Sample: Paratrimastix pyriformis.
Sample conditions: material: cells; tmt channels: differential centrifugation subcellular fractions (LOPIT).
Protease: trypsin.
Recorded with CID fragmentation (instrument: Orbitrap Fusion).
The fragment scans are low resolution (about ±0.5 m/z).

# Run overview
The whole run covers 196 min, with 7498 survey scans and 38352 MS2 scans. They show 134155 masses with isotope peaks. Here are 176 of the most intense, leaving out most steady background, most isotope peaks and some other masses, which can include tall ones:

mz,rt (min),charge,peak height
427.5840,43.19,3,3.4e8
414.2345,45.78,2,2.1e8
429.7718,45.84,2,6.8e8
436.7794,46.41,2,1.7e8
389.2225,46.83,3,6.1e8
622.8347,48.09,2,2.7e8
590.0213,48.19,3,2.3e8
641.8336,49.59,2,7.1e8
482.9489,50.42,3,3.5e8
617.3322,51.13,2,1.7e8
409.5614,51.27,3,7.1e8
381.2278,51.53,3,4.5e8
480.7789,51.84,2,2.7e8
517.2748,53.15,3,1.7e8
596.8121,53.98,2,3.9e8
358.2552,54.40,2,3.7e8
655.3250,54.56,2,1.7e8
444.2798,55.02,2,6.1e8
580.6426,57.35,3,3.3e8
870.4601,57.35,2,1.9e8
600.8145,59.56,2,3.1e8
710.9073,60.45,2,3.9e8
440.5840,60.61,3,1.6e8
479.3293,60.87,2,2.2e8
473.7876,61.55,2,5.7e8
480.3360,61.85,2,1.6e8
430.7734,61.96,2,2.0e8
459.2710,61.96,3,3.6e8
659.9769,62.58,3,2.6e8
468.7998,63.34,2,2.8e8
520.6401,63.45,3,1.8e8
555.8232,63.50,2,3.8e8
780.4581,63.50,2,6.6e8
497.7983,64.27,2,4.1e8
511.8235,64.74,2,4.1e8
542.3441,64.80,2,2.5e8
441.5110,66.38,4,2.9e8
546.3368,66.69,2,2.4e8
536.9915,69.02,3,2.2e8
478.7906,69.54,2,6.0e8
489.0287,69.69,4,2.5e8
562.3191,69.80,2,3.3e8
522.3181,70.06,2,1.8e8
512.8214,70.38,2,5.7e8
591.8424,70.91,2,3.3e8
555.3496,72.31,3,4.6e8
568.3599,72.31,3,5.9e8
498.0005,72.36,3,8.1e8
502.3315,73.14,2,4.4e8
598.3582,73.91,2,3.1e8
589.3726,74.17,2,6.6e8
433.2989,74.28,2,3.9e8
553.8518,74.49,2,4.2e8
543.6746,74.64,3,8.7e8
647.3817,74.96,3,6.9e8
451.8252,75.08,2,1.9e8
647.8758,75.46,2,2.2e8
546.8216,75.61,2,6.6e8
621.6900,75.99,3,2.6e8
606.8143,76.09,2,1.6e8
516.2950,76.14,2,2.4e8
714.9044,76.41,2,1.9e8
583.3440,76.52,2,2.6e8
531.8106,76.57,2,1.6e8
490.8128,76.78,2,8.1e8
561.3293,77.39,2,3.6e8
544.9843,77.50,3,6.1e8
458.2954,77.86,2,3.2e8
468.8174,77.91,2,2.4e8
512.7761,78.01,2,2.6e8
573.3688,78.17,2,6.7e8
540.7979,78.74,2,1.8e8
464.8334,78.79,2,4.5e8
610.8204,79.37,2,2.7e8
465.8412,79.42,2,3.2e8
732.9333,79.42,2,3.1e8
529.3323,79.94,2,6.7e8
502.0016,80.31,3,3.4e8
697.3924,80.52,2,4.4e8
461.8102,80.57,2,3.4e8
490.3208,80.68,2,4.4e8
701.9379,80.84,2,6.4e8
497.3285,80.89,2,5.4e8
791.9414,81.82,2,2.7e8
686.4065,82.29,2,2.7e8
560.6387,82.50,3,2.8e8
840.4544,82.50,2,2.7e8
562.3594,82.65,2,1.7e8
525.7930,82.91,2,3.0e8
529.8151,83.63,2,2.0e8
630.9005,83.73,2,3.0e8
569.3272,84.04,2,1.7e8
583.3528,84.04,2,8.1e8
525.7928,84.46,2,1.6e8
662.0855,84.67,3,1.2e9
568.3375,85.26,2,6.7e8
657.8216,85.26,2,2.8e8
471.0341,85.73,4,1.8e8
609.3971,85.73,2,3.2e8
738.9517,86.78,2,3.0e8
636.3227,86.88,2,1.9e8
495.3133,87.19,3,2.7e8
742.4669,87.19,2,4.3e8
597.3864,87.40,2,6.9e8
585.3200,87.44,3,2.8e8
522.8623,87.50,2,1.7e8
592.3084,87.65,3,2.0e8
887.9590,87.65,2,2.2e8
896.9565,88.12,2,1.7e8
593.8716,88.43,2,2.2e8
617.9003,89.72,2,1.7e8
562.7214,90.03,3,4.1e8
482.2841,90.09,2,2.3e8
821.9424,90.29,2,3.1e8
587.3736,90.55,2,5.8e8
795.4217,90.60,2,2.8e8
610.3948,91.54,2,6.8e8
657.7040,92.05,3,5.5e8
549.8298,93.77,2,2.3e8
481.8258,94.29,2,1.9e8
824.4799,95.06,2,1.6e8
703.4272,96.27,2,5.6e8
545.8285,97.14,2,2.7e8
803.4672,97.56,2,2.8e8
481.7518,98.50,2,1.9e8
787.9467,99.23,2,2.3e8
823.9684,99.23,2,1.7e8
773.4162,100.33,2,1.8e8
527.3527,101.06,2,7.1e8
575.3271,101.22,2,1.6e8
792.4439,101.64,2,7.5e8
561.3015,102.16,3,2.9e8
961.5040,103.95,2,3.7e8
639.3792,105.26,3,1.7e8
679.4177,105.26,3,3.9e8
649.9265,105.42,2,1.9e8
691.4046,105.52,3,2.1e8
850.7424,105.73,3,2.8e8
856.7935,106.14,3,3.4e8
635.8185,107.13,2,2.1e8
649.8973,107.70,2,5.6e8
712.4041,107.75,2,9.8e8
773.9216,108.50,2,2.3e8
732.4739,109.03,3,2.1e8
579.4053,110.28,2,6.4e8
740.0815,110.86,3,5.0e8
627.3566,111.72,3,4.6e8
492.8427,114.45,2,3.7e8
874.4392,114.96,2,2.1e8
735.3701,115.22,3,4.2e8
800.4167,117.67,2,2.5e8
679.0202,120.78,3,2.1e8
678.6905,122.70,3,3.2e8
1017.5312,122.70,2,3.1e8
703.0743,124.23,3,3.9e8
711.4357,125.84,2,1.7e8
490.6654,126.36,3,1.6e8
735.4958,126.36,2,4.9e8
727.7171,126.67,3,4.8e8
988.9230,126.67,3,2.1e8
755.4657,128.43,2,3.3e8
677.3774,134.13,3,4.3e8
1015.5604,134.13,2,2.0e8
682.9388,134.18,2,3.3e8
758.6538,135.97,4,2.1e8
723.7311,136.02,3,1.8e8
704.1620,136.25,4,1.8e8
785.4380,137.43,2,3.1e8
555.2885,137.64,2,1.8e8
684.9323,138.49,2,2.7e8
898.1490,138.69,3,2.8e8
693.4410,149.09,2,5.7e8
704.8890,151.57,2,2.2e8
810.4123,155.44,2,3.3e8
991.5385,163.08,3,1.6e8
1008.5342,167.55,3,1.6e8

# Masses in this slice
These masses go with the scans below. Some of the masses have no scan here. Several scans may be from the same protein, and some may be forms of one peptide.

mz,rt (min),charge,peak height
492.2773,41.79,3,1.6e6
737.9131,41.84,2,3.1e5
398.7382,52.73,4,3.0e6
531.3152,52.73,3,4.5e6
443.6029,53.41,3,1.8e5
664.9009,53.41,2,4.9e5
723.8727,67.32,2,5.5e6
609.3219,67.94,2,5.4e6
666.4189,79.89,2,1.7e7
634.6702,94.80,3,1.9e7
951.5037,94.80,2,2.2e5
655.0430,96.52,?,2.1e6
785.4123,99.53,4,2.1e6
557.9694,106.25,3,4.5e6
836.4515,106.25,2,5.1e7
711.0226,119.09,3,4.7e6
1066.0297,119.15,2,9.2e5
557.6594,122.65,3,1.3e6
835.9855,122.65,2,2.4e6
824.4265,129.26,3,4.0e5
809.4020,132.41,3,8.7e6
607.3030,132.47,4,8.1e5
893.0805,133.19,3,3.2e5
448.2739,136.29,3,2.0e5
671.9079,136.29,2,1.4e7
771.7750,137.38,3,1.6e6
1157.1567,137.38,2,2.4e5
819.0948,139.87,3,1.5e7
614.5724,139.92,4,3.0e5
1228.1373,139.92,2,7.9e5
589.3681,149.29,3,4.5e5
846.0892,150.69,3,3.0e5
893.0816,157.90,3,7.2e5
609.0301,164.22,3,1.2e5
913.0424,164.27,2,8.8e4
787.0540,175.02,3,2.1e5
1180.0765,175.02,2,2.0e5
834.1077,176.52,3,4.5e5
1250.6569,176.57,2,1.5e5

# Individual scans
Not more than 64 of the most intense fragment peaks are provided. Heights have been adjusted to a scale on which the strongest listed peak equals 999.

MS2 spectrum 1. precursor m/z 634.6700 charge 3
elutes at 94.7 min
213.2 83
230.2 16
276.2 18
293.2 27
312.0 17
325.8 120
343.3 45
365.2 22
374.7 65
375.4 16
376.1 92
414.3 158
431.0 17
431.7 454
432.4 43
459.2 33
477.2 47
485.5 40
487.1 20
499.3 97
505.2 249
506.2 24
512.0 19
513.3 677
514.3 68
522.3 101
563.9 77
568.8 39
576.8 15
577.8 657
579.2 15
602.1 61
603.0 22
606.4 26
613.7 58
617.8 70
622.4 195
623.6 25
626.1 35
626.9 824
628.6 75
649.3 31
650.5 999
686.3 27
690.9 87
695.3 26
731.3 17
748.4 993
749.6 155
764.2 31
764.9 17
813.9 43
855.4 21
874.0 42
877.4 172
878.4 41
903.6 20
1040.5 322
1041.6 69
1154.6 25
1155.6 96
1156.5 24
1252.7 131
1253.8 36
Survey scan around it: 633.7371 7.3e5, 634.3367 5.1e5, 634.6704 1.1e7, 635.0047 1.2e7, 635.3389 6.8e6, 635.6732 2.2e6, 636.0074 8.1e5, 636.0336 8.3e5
Interpreted peaks: b4 at 650.5; y6 at 748.4; y10^2+ at 626.9; b3 or b7^2+ at 513.3; b8^2+ at 577.8; b6^2+ at 431.7; y8 at 1040.5; y4-NH3 at 505.2; a4 at 622.4; y7 at 877.4; b2 at 414.3; y10 at 1252.7; b4^2+ at 325.8; y4 at 522.3; y9 at 1155.6; b10^2+ at 690.9; y8 iso1 at 1041.6; b1 at 343.3; b12^2+ at 813.9; y7 iso1 at 878.4; b8-H2O^2+ at 568.8; y10 iso1 at 1253.8; y11-H2O^2+ at 686.3; y11^2+ at 695.3; b8 at 1154.6; y4-NH3 iso1 at 506.2; y9 iso1 at 1156.5
Plausible peptides:
  (tmt)-LAVHPDYEPEFVTR, confident
Protein: E3 ubiquitin-protein ligase HERC2 (PAPYR_6903, A0ABQ8UH86)

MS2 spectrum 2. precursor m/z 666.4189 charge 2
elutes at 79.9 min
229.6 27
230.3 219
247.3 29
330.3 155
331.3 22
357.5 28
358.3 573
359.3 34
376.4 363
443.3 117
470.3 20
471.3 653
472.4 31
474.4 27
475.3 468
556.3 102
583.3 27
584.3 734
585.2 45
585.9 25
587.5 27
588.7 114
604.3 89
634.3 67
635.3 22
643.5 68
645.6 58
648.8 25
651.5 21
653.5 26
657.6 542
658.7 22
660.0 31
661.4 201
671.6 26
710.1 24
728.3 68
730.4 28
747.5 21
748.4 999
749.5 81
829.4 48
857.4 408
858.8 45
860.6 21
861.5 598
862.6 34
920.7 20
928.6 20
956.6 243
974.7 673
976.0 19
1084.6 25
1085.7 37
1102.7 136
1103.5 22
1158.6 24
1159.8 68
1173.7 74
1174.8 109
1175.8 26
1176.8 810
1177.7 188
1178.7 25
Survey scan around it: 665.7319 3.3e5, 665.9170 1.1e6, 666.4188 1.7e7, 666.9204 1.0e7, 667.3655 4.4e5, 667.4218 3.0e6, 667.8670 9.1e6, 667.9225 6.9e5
Interpreted peaks: y5 at 748.4; b3 at 584.3; y7 at 974.7; b2 at 471.3; y6 at 861.5; b1 or y1-H2O at 358.3; precursor-H2O^2+ at 657.6; y2 at 475.3; b6 at 857.4; y1 at 376.4; b7 at 956.6; y4 at 661.4; a1 at 330.3; a2 at 443.3; a3 at 556.3; y3 at 604.3; y5 iso1 at 749.5; b5 at 728.3; b3 iso1 at 585.2; y6 iso1 at 862.6; b2 iso1 at 472.4; y5-H2O at 730.4; b4-H2O at 653.5
Plausible peptides:
  (tmt)-QLISGEVK(tmt), confident
Protein: E3 ubiquitin-protein ligase HERC2 (PAPYR_6903, A0ABQ8UH86)

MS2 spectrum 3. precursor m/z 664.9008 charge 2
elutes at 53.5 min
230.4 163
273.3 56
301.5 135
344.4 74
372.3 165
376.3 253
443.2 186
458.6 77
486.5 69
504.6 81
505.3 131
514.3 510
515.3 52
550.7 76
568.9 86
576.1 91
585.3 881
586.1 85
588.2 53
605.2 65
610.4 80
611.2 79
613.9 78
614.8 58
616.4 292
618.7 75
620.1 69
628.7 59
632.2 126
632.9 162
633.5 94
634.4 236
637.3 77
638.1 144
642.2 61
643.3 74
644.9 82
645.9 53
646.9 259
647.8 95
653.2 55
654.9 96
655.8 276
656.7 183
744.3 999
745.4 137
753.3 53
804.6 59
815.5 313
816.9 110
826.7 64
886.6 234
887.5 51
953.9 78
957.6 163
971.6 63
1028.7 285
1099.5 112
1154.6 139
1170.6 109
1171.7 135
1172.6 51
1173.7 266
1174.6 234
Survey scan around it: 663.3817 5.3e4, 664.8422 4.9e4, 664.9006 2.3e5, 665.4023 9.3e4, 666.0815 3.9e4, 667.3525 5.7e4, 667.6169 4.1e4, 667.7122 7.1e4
Interpreted peaks: y5 at 744.3; b5 at 585.3; b4 at 514.3; y6 at 815.5; y9 at 1028.7; precursor-H2O^2+ at 655.8; y1 at 376.3; y7 at 886.6; b3 at 443.2; b2 at 372.3; y8 at 957.6; y5 iso1 at 745.4; b1 at 301.5; y2 at 505.3; b5 iso1 at 586.1; a2 at 344.4; a4 at 486.5; a1 at 273.3; b7 at 753.3; b4 iso1 at 515.3; y7 iso1 at 887.5
Plausible peptides:
  (tmt)-AAAAAPAAEK(tmt), confident
Protein: E3 ubiquitin-protein ligase HERC2 (PAPYR_6903, A0ABQ8UH86)

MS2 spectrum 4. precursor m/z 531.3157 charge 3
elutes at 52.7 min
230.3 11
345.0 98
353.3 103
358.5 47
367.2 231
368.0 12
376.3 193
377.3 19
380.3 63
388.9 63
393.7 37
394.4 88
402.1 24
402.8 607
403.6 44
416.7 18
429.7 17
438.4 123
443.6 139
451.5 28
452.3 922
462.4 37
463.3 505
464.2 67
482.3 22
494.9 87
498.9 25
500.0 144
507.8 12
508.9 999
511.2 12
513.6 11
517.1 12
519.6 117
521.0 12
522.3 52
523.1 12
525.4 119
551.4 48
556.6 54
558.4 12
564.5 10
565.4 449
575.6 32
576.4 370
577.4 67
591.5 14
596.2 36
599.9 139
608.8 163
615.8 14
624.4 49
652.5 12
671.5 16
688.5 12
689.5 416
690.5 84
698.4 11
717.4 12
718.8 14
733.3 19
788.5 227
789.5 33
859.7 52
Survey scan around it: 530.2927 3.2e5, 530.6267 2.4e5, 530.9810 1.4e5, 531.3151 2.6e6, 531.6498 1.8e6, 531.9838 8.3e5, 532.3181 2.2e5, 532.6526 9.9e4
Interpreted peaks: b7^2+ at 508.9; b6^2+ at 452.3; b5^2+ at 402.8; y2 at 463.3; b8^2+ at 565.4; y4 at 689.5; y3 at 576.4; b4^2+ at 367.2; y5 at 788.5; y1 at 376.3; b9^2+ at 608.8; b7-H2O^2+ at 500.0; b9-H2O^2+ at 599.9; precursor-H2O^3+ at 525.4; y4 iso1 at 690.5; y3 iso1 at 577.4; y9^2+ at 624.4; b5-H2O^2+ at 393.7; b3 at 596.2; y5 iso1 at 789.5; y7^2+ at 498.9; b2 at 482.3; y1 iso1 at 377.3
Plausible peptides:
  (tmt)-DHNHAVLLSK(tmt), confident
Protein: E3 ubiquitin-protein ligase HERC2 (PAPYR_6903, A0ABQ8UH86)

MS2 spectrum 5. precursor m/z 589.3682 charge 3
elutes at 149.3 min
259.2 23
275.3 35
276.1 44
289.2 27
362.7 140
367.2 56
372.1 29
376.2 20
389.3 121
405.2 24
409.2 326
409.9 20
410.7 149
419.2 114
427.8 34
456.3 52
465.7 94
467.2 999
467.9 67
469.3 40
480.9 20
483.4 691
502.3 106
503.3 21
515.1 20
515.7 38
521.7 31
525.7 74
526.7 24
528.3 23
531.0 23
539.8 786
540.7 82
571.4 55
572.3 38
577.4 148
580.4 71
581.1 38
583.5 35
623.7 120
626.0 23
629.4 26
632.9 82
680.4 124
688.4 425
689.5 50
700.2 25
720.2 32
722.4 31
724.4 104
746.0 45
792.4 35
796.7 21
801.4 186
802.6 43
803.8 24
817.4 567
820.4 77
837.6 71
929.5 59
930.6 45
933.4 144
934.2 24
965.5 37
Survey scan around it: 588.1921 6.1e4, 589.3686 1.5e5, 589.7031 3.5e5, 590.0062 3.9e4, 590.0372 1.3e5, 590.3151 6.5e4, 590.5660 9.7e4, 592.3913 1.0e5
Interpreted peaks: b7^2+ at 539.8; b6^2+ at 483.4; y6 at 688.4; y7 at 801.4; b3 at 577.4; b4^2+ at 362.7; b10-H2O^2+ at 680.4; y3 at 389.3; b5^2+ at 419.2; y4 at 502.3; b4 at 724.4; y8^2+ at 465.7; b9^2+ at 632.9; b5 at 837.6; y8 at 929.5; b1 at 367.2; y5-H2O at 571.4; b11^2+ at 746.0; y8 iso1 at 930.6; y2 at 276.1; y7 iso1 at 802.6; y2-NH3 at 259.2; y4 iso1 at 503.3; b12^2+ at 796.7
Plausible peptides:
  (tmt)-HPLFLQLVSIITR, confident
Protein: E3 ubiquitin-protein ligase HERC2 (PAPYR_6903, A0ABQ8UH86)

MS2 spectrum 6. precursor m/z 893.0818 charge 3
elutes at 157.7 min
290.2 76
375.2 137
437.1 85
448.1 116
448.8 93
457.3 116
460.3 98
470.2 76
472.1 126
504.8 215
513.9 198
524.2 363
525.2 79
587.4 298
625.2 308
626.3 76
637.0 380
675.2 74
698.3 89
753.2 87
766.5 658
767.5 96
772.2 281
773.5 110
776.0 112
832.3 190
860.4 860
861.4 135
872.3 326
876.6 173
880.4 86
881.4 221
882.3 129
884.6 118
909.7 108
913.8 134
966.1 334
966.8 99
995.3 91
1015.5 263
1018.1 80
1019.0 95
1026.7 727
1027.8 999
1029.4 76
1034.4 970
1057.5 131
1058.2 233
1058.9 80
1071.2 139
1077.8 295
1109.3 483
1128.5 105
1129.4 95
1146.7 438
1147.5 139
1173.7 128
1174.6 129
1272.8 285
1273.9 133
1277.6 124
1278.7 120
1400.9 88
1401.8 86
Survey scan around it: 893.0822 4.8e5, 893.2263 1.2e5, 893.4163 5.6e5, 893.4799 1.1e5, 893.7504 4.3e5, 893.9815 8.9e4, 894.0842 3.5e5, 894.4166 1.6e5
Interpreted peaks: b7 at 1026.7; b11^2+ at 766.5; y9 at 1146.7; b9^2+ at 637.0; y4 at 524.2; y5 at 625.2; b16^2+ at 1077.8; b9 at 1272.8; y6 at 772.2; y8 at 1015.5; b12^2+ at 832.3; b9 iso1 at 1273.9; b8 at 1173.7; y10 at 1277.6; y10 iso1 at 1278.7; y9-H2O at 1128.5; y9-H2O iso1 at 1129.4; b4 at 698.3; b10 at 1400.9; y12^2+ at 753.2; b10 iso1 at 1401.8; y3 at 437.1; b15-H2O^2+ at 1018.1; y4 iso1 at 525.2; y5 iso1 at 626.3; y2 at 290.2
Plausible peptides:
  (tmt)-QNPENTIFVQMMDQFTSM(ox)DR, confident
Protein: E3 ubiquitin-protein ligase HERC2 (PAPYR_6903, A0ABQ8UH86)

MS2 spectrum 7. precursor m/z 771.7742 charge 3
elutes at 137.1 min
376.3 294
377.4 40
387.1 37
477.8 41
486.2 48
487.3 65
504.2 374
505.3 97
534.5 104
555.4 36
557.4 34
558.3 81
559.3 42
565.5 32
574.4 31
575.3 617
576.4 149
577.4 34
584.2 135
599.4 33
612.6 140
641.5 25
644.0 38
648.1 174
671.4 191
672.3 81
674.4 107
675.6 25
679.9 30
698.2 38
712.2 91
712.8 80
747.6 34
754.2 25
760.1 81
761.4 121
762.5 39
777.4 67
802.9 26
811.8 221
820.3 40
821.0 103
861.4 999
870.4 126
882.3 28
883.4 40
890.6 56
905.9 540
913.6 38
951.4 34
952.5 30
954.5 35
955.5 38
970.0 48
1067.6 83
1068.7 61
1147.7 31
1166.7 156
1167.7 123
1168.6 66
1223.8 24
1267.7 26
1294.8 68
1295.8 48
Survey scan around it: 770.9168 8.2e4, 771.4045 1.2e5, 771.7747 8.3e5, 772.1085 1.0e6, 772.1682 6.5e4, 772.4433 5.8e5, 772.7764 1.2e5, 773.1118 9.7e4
Interpreted peaks: b15-H2O^2+ at 861.4; y3 at 575.3; b16^2+ at 905.9; y2 at 504.2; y1 at 376.3; b4 at 671.4; b11^2+ at 648.1; b9 at 1166.7; y3 iso1 at 576.4; b10^2+ at 612.6; b9^2+ at 584.2; b9 iso1 at 1167.7; y5 at 761.4; y4 at 674.4; b8^2+ at 534.5; y2 iso1 at 505.3; b12^2+ at 712.2; b8 at 1067.6; b4 iso1 at 672.3; b3 at 558.3; b11 at 1294.8; y2-NH3 at 487.3; b8 iso1 at 1068.7; y6 at 890.6; b11 iso1 at 1295.8; y1 iso1 at 377.4; b6 at 883.4; y5 iso1 at 762.5; b7 at 954.5; y3-H2O at 557.4; y9^2+ at 574.4; y9 at 1147.7; y4 iso1 at 675.6; b10 at 1223.8
Plausible peptides:
  (tmt)-LSQIPDALVGAEQ(deam)SVAQK(tmt), confident
Protein: E3 ubiquitin-protein ligase HERC2 (PAPYR_6903, A0ABQ8UH86)

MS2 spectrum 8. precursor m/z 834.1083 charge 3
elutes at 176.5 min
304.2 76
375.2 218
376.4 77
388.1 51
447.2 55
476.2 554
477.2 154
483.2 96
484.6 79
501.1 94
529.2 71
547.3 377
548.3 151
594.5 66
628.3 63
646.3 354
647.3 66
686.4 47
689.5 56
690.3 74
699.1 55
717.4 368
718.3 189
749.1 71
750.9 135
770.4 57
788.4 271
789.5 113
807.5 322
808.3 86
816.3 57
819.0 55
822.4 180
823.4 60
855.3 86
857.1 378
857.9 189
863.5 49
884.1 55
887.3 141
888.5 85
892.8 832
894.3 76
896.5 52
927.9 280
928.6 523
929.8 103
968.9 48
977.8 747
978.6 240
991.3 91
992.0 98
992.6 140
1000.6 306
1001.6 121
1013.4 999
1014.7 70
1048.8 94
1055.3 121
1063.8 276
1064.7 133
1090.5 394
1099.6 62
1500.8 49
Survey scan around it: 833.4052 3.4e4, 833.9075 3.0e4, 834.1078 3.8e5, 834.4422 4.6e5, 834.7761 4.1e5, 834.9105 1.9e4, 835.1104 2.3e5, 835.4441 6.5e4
Interpreted peaks: b20^2+ at 1013.4; b17^2+ at 892.8; b19^2+ at 977.8; y4 at 476.2; b16^2+ at 857.1; y5 at 547.3; y7 at 717.4; y6 at 646.3; b15^2+ at 807.5; y10 or y19^2+ at 1000.6; b18^2+ at 927.9; b21^2+ at 1063.8; y8 at 788.4; y3 at 375.2; y7 iso1 at 718.3; y4 iso1 at 477.2; y5 iso1 at 548.3; b14^2+ at 750.9; y8 iso1 at 789.5; y19-NH3^2+ or y19-H2O^2+ at 992.0; b5-H2O at 483.2; b5 or y10^2+ at 501.1; y2 at 304.2; y5-H2O at 529.2; y6 iso1 at 647.3; y6-H2O at 628.3; y8-H2O at 770.4; b9 at 896.5; b4 at 388.1; b14 at 1500.8
Plausible peptides:
  NDGTLPANIYAQLELVAAVATAER, confident
Protein: E3 ubiquitin-protein ligase HERC2 (PAPYR_6903, A0ABQ8UH86)

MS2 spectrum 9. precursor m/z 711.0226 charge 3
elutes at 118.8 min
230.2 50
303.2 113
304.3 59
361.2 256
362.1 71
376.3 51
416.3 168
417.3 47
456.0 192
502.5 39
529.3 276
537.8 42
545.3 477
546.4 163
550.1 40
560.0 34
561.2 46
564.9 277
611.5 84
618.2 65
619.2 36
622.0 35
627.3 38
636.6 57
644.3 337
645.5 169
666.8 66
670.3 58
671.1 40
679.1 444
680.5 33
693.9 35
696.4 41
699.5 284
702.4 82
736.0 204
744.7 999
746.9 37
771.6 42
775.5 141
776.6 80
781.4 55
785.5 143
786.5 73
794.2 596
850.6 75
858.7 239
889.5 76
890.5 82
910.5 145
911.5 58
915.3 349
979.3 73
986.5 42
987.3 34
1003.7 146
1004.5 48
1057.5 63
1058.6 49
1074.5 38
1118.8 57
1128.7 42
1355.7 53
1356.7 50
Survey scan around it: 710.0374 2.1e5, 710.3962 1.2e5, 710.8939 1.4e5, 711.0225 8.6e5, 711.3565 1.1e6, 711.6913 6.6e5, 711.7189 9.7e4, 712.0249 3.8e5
Interpreted peaks: b11^2+ at 744.7; b12^2+ at 794.2; y4 at 545.3; b10^2+ at 679.1; b14^2+ at 915.3; y5 at 644.3; b8^2+ at 564.9; b1 at 361.2; b13^2+ at 858.7; b6^2+ at 456.0; y5 iso1 at 645.5; y3 at 416.3; y4 iso1 at 546.4; y8 at 1003.7; b6 at 910.5; y6 at 775.5; y2 at 303.2; y10^2+ at 611.5; y6 iso1 at 776.6; y7 at 889.5; b1 iso1 at 362.1; b7 at 1057.5; b6 iso1 at 911.5; b5 at 781.4; b7 iso1 at 1058.6; y8 iso1 at 1004.5; y3 iso1 at 417.3; b8 at 1128.7; y9^2+ at 537.8; y8-NH3 at 986.5; y8^2+ at 502.5; y9 at 1074.5; b9^2+ at 622.0
Plausible peptides:
  (tmt)-MPPPEEFANNMVEIQR, confident
Protein: E3 ubiquitin-protein ligase HERC2 (PAPYR_6903, A0ABQ8UH86)

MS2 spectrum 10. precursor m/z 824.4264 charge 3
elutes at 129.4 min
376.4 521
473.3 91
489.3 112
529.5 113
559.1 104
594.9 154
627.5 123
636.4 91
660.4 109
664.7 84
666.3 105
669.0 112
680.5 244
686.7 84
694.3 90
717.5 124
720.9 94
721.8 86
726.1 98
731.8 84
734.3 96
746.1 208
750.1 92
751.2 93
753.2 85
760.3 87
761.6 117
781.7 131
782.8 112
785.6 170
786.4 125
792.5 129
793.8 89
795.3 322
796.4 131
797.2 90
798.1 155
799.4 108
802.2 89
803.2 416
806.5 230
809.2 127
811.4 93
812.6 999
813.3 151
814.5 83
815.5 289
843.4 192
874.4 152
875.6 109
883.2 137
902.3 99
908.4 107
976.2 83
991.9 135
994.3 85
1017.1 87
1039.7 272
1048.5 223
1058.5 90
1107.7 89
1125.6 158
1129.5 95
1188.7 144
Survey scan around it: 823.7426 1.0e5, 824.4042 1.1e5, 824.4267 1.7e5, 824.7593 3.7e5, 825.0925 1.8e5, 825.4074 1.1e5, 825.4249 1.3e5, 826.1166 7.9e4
Interpreted peaks: y1 at 376.4; b14^2+ at 795.3; b18^2+ at 1048.5; y7 at 1125.6; b10^2+ at 594.9; b6 at 874.4; b10 at 1188.7; b17^2+ at 991.9; b5 at 761.6; b3 at 529.5; y2 at 489.3; b6 iso1 at 875.6; b4 at 660.4; y13^2+ at 799.4; y3 at 636.4
Plausible peptides:
  (tmt)-SLVMTLGEGASANEMDM(ox)LK(tmt), probable
Protein: E3 ubiquitin-protein ligase HERC2 (PAPYR_6903, A0ABQ8UH86)

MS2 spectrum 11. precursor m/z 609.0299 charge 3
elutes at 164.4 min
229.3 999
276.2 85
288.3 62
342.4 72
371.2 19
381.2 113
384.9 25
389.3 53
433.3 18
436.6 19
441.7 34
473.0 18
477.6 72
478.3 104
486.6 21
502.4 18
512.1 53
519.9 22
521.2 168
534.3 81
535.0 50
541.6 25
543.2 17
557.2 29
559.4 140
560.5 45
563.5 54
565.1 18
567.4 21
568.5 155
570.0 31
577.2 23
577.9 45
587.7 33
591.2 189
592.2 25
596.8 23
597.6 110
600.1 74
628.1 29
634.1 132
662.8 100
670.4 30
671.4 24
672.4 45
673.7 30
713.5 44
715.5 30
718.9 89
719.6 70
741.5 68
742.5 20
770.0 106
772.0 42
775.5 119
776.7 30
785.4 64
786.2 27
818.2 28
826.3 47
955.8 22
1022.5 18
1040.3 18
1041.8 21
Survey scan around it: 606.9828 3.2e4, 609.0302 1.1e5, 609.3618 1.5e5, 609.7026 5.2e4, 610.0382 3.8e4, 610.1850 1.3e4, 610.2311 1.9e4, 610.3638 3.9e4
Interpreted peaks: y10^2+ or b9^2+ at 521.2; b10-H2O^2+ at 568.5; y5 at 559.4; b11^2+ at 634.1; b14^2+ at 775.5; b12^2+ at 662.8; y2 at 276.2; b6 at 785.4; y3 at 389.3; y5 iso1 at 560.5; y6 at 672.4; b5 at 670.4
Plausible peptides:
  (tmt)-AAGQIDPASLLGLLTR, confident
Protein: Uncharacterized protein (PAPYR_544, A0ABQ8UTV9)

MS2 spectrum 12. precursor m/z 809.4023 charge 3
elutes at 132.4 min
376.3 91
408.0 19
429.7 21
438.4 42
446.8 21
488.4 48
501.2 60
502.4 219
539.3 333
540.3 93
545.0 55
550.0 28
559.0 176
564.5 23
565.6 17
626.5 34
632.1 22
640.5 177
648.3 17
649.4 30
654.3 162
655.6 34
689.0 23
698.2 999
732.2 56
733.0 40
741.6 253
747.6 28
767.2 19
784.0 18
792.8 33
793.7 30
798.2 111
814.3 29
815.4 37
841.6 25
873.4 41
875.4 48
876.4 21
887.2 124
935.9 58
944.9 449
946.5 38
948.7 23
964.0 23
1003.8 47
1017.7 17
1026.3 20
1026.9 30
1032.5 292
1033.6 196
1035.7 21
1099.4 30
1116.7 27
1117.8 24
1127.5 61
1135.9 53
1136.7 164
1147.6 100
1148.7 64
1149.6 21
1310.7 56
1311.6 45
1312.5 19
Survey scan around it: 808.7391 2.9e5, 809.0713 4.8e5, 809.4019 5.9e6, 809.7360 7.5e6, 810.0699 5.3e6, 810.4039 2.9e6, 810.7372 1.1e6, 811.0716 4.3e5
Interpreted peaks: b9^2+ at 698.2; b13^2+ at 944.9; y2 at 539.3; y6 at 1032.5; b10^2+ at 741.6; b6^2+ at 502.4; y6 iso1 at 1033.6; b8^2+ at 640.5; b7^2+ at 559.0; y3 at 654.3; b12^2+ at 887.2; b11-H2O^2+ at 798.2; y7 at 1147.6; y2 iso1 at 540.3; y1 at 376.3; y7 iso1 at 1148.7; b2 at 501.2; y8 at 1310.7; b5 at 875.4; b6 at 1003.8; y8 iso1 at 1311.6; b5^2+ at 438.4; y4 at 814.3; b4 at 747.6; b7 at 1116.7; b7 iso1 at 1117.8; b5 iso1 at 876.4; b3 at 648.3
Plausible peptides:
  (tmt)-RDFVQQLYDSMC(cam)DYK(tmt), confident
Protein: E3 ubiquitin-protein ligase HERC2 (PAPYR_6903, A0ABQ8UH86)

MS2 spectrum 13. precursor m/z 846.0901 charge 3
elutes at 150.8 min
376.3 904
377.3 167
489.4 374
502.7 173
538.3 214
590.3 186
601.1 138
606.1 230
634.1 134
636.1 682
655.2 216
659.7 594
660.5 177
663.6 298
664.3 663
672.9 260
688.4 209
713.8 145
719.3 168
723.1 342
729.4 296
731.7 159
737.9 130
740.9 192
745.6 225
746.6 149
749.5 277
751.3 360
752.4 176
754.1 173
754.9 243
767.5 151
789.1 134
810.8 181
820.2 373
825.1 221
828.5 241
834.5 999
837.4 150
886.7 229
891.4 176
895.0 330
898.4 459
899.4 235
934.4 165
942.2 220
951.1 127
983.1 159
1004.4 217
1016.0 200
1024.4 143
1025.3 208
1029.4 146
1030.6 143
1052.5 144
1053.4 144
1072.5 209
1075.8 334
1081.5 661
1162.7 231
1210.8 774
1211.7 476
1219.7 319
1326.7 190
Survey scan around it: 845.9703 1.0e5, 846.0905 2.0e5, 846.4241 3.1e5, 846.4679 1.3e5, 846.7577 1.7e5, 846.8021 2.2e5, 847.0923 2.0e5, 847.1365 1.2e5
Interpreted peaks: y1 at 376.3; b9 at 1210.8; y3 at 636.1; y9^2+ at 664.3; b9 iso1 at 1211.7; y5 at 898.4; y2 at 489.4; b13^2+ at 820.2; y4 at 751.3; y5 iso1 at 899.4; b9^2+ at 606.1; y9 at 1326.7; y4 iso1 at 752.4; b11^2+ at 719.3; y1 iso1 at 377.3; y6 at 1029.4; b7 at 1052.5; b16^2+ or a7 at 1024.4; b15^2+ at 951.1
Plausible peptides:
  (tmt)-PFTQDSFGTPEAMFDM(ox)LK(tmt), probable
Protein: E3 ubiquitin-protein ligase HERC2 (PAPYR_6903, A0ABQ8UH86)

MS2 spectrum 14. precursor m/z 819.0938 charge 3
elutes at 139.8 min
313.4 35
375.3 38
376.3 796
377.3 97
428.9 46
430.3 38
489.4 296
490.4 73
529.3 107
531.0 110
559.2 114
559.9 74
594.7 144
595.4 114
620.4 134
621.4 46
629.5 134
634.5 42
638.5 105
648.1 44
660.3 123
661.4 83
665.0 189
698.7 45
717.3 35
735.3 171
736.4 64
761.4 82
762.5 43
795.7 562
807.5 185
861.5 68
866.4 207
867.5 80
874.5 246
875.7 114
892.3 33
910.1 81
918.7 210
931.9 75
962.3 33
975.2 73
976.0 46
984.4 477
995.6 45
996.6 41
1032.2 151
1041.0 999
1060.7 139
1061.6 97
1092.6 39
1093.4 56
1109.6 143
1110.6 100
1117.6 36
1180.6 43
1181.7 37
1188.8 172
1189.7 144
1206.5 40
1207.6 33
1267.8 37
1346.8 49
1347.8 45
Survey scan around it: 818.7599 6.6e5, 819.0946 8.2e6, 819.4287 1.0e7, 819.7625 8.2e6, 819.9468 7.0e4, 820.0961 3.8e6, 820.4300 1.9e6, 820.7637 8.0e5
Against scan 10, this peptide measures about 16.00 Da lighter. Shared peaks include scan 10's b4, b5, b6, b10, b10^2+, b14^2+, y1 and y2. Moved by the same mass, divided by the ion's charge: scan 10's b17^2+ to 984.4, y3 to 620.4, y7 to 1109.6.
Interpreted peaks: y1 at 376.3; b14^2+ at 795.7; b17^2+ at 984.4; y2 at 489.4; b6 at 874.5; b16^2+ at 918.7; y5 at 866.4; b12-H2O^2+ at 665.0; b10 at 1188.8; y4 at 735.3; b10^2+ at 594.7; b10 iso1 at 1189.7; y7 at 1109.6; b8 at 1060.7; b11-H2O^2+ at 629.5; y3 at 620.4; b4 at 660.3; b9^2+ at 559.2; b6 iso1 at 875.7; b3 at 529.3; b11^2+ at 638.5; y7 iso1 at 1110.6; b8 iso1 at 1061.6; y1 iso1 at 377.3; b5 at 761.4; y5 iso1 at 867.5; y2 iso1 at 490.4; b17-H2O^2+ at 975.2; y4 iso1 at 736.4; b12 at 1346.8; y3 iso1 at 621.4; y11^2+ at 698.7; y6 at 995.6; b12 iso1 at 1347.8; b5 iso1 at 762.5; y8 at 1180.6; y9^2+ at 634.5; y7-NH3 at 1092.6; b2 at 430.3; y9 at 1267.8; y8 iso1 at 1181.7; b9 at 1117.6
Plausible peptides:
  (tmt)-SLVMTLGEGASANEMDMLK(tmt), confident
Protein: E3 ubiquitin-protein ligase HERC2 (PAPYR_6903, A0ABQ8UH86)

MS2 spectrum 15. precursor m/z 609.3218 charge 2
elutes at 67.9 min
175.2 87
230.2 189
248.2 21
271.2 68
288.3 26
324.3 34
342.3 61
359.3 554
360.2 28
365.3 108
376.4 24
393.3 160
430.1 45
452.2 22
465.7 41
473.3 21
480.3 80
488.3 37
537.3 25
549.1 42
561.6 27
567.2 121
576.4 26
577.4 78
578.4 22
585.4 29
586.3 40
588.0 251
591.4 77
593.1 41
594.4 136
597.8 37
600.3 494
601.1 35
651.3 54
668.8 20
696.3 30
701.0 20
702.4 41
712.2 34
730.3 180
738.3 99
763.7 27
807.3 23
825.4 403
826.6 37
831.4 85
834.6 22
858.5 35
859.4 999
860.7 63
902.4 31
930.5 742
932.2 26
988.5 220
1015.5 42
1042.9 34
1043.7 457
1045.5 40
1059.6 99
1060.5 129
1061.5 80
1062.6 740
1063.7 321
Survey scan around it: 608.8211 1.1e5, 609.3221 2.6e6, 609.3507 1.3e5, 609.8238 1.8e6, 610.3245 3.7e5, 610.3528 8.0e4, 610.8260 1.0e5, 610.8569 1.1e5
Interpreted peaks: b5 at 859.4; b6 at 930.5; y3 at 359.3; precursor-H2O^2+ at 600.3; b7 at 1043.7; y7 at 825.4; b4 at 730.3; b1 at 393.3; b3 at 567.2; a1 at 365.3; y6 at 738.3; y1 at 175.2; a5 at 831.4; b2 at 480.3; y2-NH3 at 271.2; y3-NH3 at 342.3; y5 at 651.3; a7 at 1015.5; y4 at 488.3; a6 at 902.4; y3 iso1 at 360.2; y2 at 288.3; y7-H2O at 807.3
Plausible peptides:
  (tmt)-YSSYEALR, confident
Protein: E3 ubiquitin-protein ligase HERC2 (PAPYR_6903, A0ABQ8UH86)

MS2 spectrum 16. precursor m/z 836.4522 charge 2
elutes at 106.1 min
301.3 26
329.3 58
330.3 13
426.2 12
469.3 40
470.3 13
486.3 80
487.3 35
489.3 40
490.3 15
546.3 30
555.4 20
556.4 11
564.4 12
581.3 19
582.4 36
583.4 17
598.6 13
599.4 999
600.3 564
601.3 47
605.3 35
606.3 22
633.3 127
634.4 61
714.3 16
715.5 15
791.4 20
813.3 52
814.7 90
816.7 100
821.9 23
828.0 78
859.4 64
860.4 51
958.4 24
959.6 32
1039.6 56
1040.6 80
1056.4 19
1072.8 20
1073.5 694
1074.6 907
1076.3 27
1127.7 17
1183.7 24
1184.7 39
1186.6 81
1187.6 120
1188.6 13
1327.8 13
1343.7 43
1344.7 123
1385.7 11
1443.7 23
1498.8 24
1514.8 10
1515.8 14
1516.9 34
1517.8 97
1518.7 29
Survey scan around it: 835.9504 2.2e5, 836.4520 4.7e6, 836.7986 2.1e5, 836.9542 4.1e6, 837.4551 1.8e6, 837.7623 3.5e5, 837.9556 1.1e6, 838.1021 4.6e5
Interpreted peaks: y5 at 599.4; b8 at 1073.5; b4 at 633.3; b9 at 1186.6; y4 at 486.3; b6 at 859.4; b4 iso1 at 634.4; b1 at 329.3; y9 at 1039.6; y7 at 813.3; y12 at 1343.7; y4-NH3 at 469.3; b2 at 489.3; y5-NH3 at 582.4; a4 at 605.3; y4 iso1 at 487.3; b3 at 546.3; a1 at 301.3; b7 at 958.4; y11 at 1183.7; y5-NH3 iso1 at 583.4; b2 iso1 at 490.3; y4-NH3 iso1 at 470.3
Plausible peptides:
  (tmt)-VC(cam)GSPEVDIPTLR, confident
Protein: E3 ubiquitin-protein ligase HERC2 (PAPYR_6903, A0ABQ8UH86)

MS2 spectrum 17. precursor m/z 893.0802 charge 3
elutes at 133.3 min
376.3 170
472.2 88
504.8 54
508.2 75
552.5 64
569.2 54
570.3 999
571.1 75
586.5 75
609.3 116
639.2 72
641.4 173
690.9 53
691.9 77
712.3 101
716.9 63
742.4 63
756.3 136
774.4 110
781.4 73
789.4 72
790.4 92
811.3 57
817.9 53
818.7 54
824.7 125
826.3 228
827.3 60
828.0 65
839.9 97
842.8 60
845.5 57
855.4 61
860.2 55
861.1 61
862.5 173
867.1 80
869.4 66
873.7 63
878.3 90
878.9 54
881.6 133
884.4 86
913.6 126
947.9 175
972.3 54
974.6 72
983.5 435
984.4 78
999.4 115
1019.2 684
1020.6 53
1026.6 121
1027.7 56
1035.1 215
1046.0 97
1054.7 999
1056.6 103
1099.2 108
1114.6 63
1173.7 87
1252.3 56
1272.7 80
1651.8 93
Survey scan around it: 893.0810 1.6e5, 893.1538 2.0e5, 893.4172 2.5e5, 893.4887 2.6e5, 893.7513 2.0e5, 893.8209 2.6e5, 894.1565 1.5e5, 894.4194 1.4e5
The same precursor as scan 6, but 24 min earlier. A modification may sit on another residue here, which would move the fragments between the two sites. The peaks in common include that scan's b7, b8 and b9.
Interpreted peaks: y17^2+ at 1054.7; y13^2+ at 826.3; b15^2+ at 1035.1; y6 at 756.3; b6 at 913.6; b7 at 1026.6; y5 at 609.3; y8 at 999.4; b11^2+ at 774.4; b12^2+ at 839.9; y17-H2O^2+ at 1046.0; y13 at 1651.8; b2 at 472.2; b8 at 1173.7; y7 at 884.4; b9 at 1272.7; b10-H2O^2+ at 691.9; y4 at 508.2; y10^2+ at 639.2; b7 iso1 at 1027.7; b19^2+ at 1252.3; b3 at 569.2
Plausible peptides:
  (tmt)-QNPENTIFVQM(ox)MDQFTSMDR, likely
  (tmt)-QNPENTIFVQMM(ox)DQFTSMDR, unlikely
Protein: E3 ubiquitin-protein ligase HERC2 (PAPYR_6903, A0ABQ8UH86)

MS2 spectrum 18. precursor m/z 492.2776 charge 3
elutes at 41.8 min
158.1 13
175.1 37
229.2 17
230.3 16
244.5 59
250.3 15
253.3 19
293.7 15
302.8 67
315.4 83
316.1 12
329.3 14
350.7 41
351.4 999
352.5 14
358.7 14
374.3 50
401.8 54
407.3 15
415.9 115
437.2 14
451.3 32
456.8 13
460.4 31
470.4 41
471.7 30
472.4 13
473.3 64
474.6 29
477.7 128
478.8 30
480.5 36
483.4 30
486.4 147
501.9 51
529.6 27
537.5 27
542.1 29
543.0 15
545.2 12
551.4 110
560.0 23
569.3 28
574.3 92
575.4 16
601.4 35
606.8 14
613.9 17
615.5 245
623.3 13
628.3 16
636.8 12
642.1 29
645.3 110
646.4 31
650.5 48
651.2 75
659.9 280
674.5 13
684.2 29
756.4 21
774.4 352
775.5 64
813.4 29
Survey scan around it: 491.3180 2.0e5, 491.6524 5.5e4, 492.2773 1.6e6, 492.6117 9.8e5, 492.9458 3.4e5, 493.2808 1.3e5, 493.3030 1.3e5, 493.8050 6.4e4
Interpreted peaks: b4^2+ at 351.4; y7 at 774.4; b9^2+ at 615.5; b5^2+ at 415.9; b8^2+ at 551.4; y6 at 645.3; y5 at 574.3; y7 iso1 at 775.5; y4 at 473.3; b7^2+ at 501.9; y3 at 374.3; y1 at 175.1; b6^2+ at 451.3; y6 iso1 at 646.4; b5-NH3 at 813.4; b3-NH3 at 569.3; y7-H2O at 756.4; y5 iso1 at 575.4
Plausible peptides:
  (tmt)-TRVDEATVQAR, confident
Protein: Uncharacterized protein (PAPYR_3091, A0ABQ8UR82)

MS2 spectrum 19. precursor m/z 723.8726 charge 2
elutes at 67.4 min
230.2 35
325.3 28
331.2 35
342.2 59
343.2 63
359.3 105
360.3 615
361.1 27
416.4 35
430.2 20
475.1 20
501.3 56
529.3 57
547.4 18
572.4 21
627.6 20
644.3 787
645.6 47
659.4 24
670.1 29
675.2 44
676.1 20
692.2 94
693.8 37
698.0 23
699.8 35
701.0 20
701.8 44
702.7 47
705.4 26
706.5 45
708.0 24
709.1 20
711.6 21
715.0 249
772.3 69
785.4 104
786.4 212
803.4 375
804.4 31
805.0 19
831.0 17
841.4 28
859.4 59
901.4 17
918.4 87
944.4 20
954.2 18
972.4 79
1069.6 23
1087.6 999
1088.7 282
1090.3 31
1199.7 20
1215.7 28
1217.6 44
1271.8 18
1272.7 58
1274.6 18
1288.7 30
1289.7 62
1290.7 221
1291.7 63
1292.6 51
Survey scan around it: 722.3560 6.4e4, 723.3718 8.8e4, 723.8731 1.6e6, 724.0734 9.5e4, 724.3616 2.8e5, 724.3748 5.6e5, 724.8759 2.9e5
Interpreted peaks: b8 at 1087.6; b4 at 644.3; y3 at 360.3; y7 at 803.4; b8 iso1 at 1088.7; precursor-H2O^2+ at 715.0; y7-NH3 at 786.4; b1 at 359.3; y7-H2O at 785.4; y8 at 918.4; b7 at 972.4; b5 at 772.3; y3-NH3 at 343.2; y3-H2O at 342.2; b6 at 859.4; b10 at 1272.7; b3 at 529.3; a3 at 501.3; a1 at 331.2; y7 iso1 at 804.4; b9 at 1215.7; b6-H2O at 841.4; y3 iso1 at 361.1; b8-H2O at 1069.6; y4 at 475.1; y8-NH3 at 901.4
Plausible peptides:
  (tmt)-EGLDQSLDQGR, confident
Protein: Uncharacterized protein (PAPYR_3091, A0ABQ8UR82)

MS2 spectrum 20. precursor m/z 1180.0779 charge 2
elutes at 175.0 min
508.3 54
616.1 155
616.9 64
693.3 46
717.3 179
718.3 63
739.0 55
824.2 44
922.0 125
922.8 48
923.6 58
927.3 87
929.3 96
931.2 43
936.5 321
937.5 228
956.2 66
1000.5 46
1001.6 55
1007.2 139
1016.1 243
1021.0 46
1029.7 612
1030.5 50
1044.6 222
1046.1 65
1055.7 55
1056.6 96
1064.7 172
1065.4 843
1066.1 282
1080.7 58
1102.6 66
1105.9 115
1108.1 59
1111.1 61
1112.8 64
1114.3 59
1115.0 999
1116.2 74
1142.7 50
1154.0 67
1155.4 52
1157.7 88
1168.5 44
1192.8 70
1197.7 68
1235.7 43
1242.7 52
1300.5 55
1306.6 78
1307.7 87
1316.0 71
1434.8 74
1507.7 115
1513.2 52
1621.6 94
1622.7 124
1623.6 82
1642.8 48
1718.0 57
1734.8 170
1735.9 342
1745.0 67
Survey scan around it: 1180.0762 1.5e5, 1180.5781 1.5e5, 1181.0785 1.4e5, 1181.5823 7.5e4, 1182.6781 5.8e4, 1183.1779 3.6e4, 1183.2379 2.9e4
Interpreted peaks: b16^2+ at 1065.4; b15^2+ at 1029.7; b14^2+ at 936.5; b7 at 1044.6; b4 at 717.3; b13 at 1734.8; b3 at 616.1; b6 at 929.3; b12 at 1621.6; b9 at 1306.6; b3 iso1 at 616.9; b4 iso1 at 718.3; y14 at 1642.8; y10 at 1168.5
Plausible peptides:
  (tmt)-EWATPDDFDSLDLHWAVL, confident
Protein: E3 ubiquitin-protein ligase HERC2 (PAPYR_6903, A0ABQ8UH86)

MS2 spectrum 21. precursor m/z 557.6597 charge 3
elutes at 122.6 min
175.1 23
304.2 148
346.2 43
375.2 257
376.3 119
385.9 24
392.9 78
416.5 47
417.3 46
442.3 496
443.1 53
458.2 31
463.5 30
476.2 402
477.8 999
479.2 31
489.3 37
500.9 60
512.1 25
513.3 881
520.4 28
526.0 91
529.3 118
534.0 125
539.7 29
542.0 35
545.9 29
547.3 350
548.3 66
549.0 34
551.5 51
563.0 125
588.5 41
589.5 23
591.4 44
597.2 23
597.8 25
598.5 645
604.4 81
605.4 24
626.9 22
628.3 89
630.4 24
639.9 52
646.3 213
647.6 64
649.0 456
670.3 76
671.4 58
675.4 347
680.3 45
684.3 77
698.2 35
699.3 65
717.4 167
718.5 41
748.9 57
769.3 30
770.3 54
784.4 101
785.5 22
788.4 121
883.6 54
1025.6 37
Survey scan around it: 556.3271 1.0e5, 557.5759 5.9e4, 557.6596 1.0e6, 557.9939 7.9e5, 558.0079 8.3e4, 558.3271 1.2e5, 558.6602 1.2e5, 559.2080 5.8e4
Compared with scan 8, this peptide measures about 829.35 Da lighter. Recurring here: scan 8's y2, y3, y4, y5, y6, y7 and y8. Shifted by that mass, divided by the ion's charge: that scan's b16^2+ to 442.3 (b6^2+ here), b17^2+ to 477.8 (b7^2+ here), b18^2+ to 513.3 (b8^2+ here), b19^2+ to 563.0 (b9^2+ here), b20^2+ to 598.5 (b10^2+ here).
Interpreted peaks: b7^2+ at 477.8; b8^2+ at 513.3; b10^2+ at 598.5; b6^2+ at 442.3; b11^2+ at 649.0; y4 at 476.2; y5 at 547.3; b12-H2O^2+ at 675.4; y3 at 375.2; y6 at 646.3; y7 at 717.4; y2 at 304.2; b9^2+ at 563.0; y8 at 788.4; y5-H2O at 529.3; b5 at 784.4; y6-H2O at 628.3; y5 iso1 at 548.3; y10^2+ at 500.9; b13^2+ at 748.9; b6 at 883.6; y7 iso1 at 718.5; b8 at 1025.6; y4-H2O at 458.2; y1 at 175.1; b5 iso1 at 785.5
Plausible peptides:
  (tmt)-AQLELVAAVATAER, confident
Protein: E3 ubiquitin-protein ligase HERC2 (PAPYR_6903, A0ABQ8UH86)

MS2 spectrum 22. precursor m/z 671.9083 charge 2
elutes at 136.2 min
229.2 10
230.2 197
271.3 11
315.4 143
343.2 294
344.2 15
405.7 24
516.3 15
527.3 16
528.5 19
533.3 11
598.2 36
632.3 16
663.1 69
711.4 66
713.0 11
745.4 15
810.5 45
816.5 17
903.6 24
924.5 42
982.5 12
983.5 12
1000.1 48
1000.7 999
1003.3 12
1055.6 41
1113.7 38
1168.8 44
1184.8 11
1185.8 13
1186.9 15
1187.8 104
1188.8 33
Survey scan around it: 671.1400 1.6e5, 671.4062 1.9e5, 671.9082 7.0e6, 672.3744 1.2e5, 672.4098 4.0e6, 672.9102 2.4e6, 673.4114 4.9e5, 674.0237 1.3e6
Interpreted peaks: y9 at 1000.7; b1 at 343.2; a1 at 315.4; precursor-H2O^2+ at 663.1; b5 at 711.4; b6 at 810.5; b9 at 1168.8; b7 at 924.5; b8 at 1055.6; b4 at 598.2; y8 at 903.6; b3 at 527.3; y9-H2O at 982.5; y4 at 533.3
Plausible peptides:
  (tmt)-LPSALVNMLR, confident
Protein: E3 ubiquitin-protein ligase HERC2 (PAPYR_6903, A0ABQ8UH86)

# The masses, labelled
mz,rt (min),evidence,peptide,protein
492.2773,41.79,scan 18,(tmt)-TRVDEATVQAR,Uncharacterized protein (A0ABQ8UR82)
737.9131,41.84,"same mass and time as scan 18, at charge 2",(tmt)-TRVDEATVQAR,Uncharacterized protein (A0ABQ8UR82)
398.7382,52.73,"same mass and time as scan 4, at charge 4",(tmt)-DHNHAVLLSK(tmt),E3 ubiquitin-protein ligase HERC2 (A0ABQ8UH86)
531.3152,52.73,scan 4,(tmt)-DHNHAVLLSK(tmt),E3 ubiquitin-protein ligase HERC2 (A0ABQ8UH86)
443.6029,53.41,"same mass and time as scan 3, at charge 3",(tmt)-AAAAAPAAEK(tmt),E3 ubiquitin-protein ligase HERC2 (A0ABQ8UH86)
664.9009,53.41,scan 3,(tmt)-AAAAAPAAEK(tmt),E3 ubiquitin-protein ligase HERC2 (A0ABQ8UH86)
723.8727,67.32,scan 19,(tmt)-EGLDQSLDQGR,Uncharacterized protein (A0ABQ8UR82)
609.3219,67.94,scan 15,(tmt)-YSSYEALR,E3 ubiquitin-protein ligase HERC2 (A0ABQ8UH86)
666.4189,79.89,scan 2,(tmt)-QLISGEVK(tmt),E3 ubiquitin-protein ligase HERC2 (A0ABQ8UH86)
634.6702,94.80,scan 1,(tmt)-LAVHPDYEPEFVTR,E3 ubiquitin-protein ligase HERC2 (A0ABQ8UH86)
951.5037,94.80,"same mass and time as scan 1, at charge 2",(tmt)-LAVHPDYEPEFVTR,E3 ubiquitin-protein ligase HERC2 (A0ABQ8UH86)
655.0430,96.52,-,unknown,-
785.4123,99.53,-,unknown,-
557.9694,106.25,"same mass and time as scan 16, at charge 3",(tmt)-VC(cam)GSPEVDIPTLR,E3 ubiquitin-protein ligase HERC2 (A0ABQ8UH86)
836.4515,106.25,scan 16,(tmt)-VC(cam)GSPEVDIPTLR,E3 ubiquitin-protein ligase HERC2 (A0ABQ8UH86)
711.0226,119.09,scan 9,(tmt)-MPPPEEFANNMVEIQR,E3 ubiquitin-protein ligase HERC2 (A0ABQ8UH86)
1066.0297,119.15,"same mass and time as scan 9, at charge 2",(tmt)-MPPPEEFANNMVEIQR,E3 ubiquitin-protein ligase HERC2 (A0ABQ8UH86)
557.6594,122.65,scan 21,(tmt)-AQLELVAAVATAER,E3 ubiquitin-protein ligase HERC2 (A0ABQ8UH86)
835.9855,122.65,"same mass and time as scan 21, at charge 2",(tmt)-AQLELVAAVATAER,E3 ubiquitin-protein ligase HERC2 (A0ABQ8UH86)
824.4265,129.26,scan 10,(tmt)-SLVMTLGEGASANEMDM(ox)LK(tmt),E3 ubiquitin-protein ligase HERC2 (A0ABQ8UH86)
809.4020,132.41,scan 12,(tmt)-RDFVQQLYDSMC(cam)DYK(tmt),E3 ubiquitin-protein ligase HERC2 (A0ABQ8UH86)
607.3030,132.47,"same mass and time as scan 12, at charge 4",(tmt)-RDFVQQLYDSMC(cam)DYK(tmt),E3 ubiquitin-protein ligase HERC2 (A0ABQ8UH86)
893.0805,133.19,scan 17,(tmt)-QNPENTIFVQM(ox)MDQFTSMDR (site uncertain),E3 ubiquitin-protein ligase HERC2 (A0ABQ8UH86)
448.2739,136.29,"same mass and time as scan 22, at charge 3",(tmt)-LPSALVNMLR,E3 ubiquitin-protein ligase HERC2 (A0ABQ8UH86)
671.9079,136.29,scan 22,(tmt)-LPSALVNMLR,E3 ubiquitin-protein ligase HERC2 (A0ABQ8UH86)
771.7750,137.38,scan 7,(tmt)-LSQIPDALVGAEQ(deam)SVAQK(tmt),E3 ubiquitin-protein ligase HERC2 (A0ABQ8UH86)
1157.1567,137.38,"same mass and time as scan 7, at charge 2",(tmt)-LSQIPDALVGAEQ(deam)SVAQK(tmt),E3 ubiquitin-protein ligase HERC2 (A0ABQ8UH86)
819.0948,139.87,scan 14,(tmt)-SLVMTLGEGASANEMDMLK(tmt),E3 ubiquitin-protein ligase HERC2 (A0ABQ8UH86)
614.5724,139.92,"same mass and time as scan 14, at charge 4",(tmt)-SLVMTLGEGASANEMDMLK(tmt),E3 ubiquitin-protein ligase HERC2 (A0ABQ8UH86)
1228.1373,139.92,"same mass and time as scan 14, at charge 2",(tmt)-SLVMTLGEGASANEMDMLK(tmt),E3 ubiquitin-protein ligase HERC2 (A0ABQ8UH86)
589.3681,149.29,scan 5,(tmt)-HPLFLQLVSIITR,E3 ubiquitin-protein ligase HERC2 (A0ABQ8UH86)
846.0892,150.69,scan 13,(tmt)-PFTQDSFGTPEAMFDM(ox)LK(tmt),E3 ubiquitin-protein ligase HERC2 (A0ABQ8UH86)
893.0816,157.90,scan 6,(tmt)-QNPENTIFVQMMDQFTSM(ox)DR,E3 ubiquitin-protein ligase HERC2 (A0ABQ8UH86)
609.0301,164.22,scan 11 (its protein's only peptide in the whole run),(tmt)-AAGQIDPASLLGLLTR,Uncharacterized protein (A0ABQ8UTV9) (rests on one peptide)
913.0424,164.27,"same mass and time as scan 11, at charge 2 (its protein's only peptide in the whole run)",(tmt)-AAGQIDPASLLGLLTR,Uncharacterized protein (A0ABQ8UTV9) (rests on one peptide)
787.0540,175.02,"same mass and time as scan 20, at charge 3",(tmt)-EWATPDDFDSLDLHWAVL,E3 ubiquitin-protein ligase HERC2 (A0ABQ8UH86)
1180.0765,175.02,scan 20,(tmt)-EWATPDDFDSLDLHWAVL,E3 ubiquitin-protein ligase HERC2 (A0ABQ8UH86)
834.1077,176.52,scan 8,NDGTLPANIYAQLELVAAVATAER,E3 ubiquitin-protein ligase HERC2 (A0ABQ8UH86)
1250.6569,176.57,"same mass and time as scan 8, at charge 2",NDGTLPANIYAQLELVAAVATAER,E3 ubiquitin-protein ligase HERC2 (A0ABQ8UH86)

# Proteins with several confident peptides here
- Scans 1, 2, 3, 4, 5, 6, 7, 8, 9, 10, 12, 13, 14, 15, 16, 17, 20, 21 and 22: 17 peptides of E3 ubiquitin-protein ligase HERC2 (PAPYR_6903, A0ABQ8UH86). These scans cover residues 2800-2817, 2835-2871, 2898-2907, 3224-3236, 3276-3299, 3414-3423, 3469-3482, 3488-3502, 3572-3581, 3758-3765, 3794-3813, 3995-4012, 4082-4094, 4137-4152 and 4180-4187 of its 4214 residues.
- Scans 18 and 19: 2 peptides of Uncharacterized protein (PAPYR_3091, A0ABQ8UR82). These scans cover residues 136-157 of its 198 residues.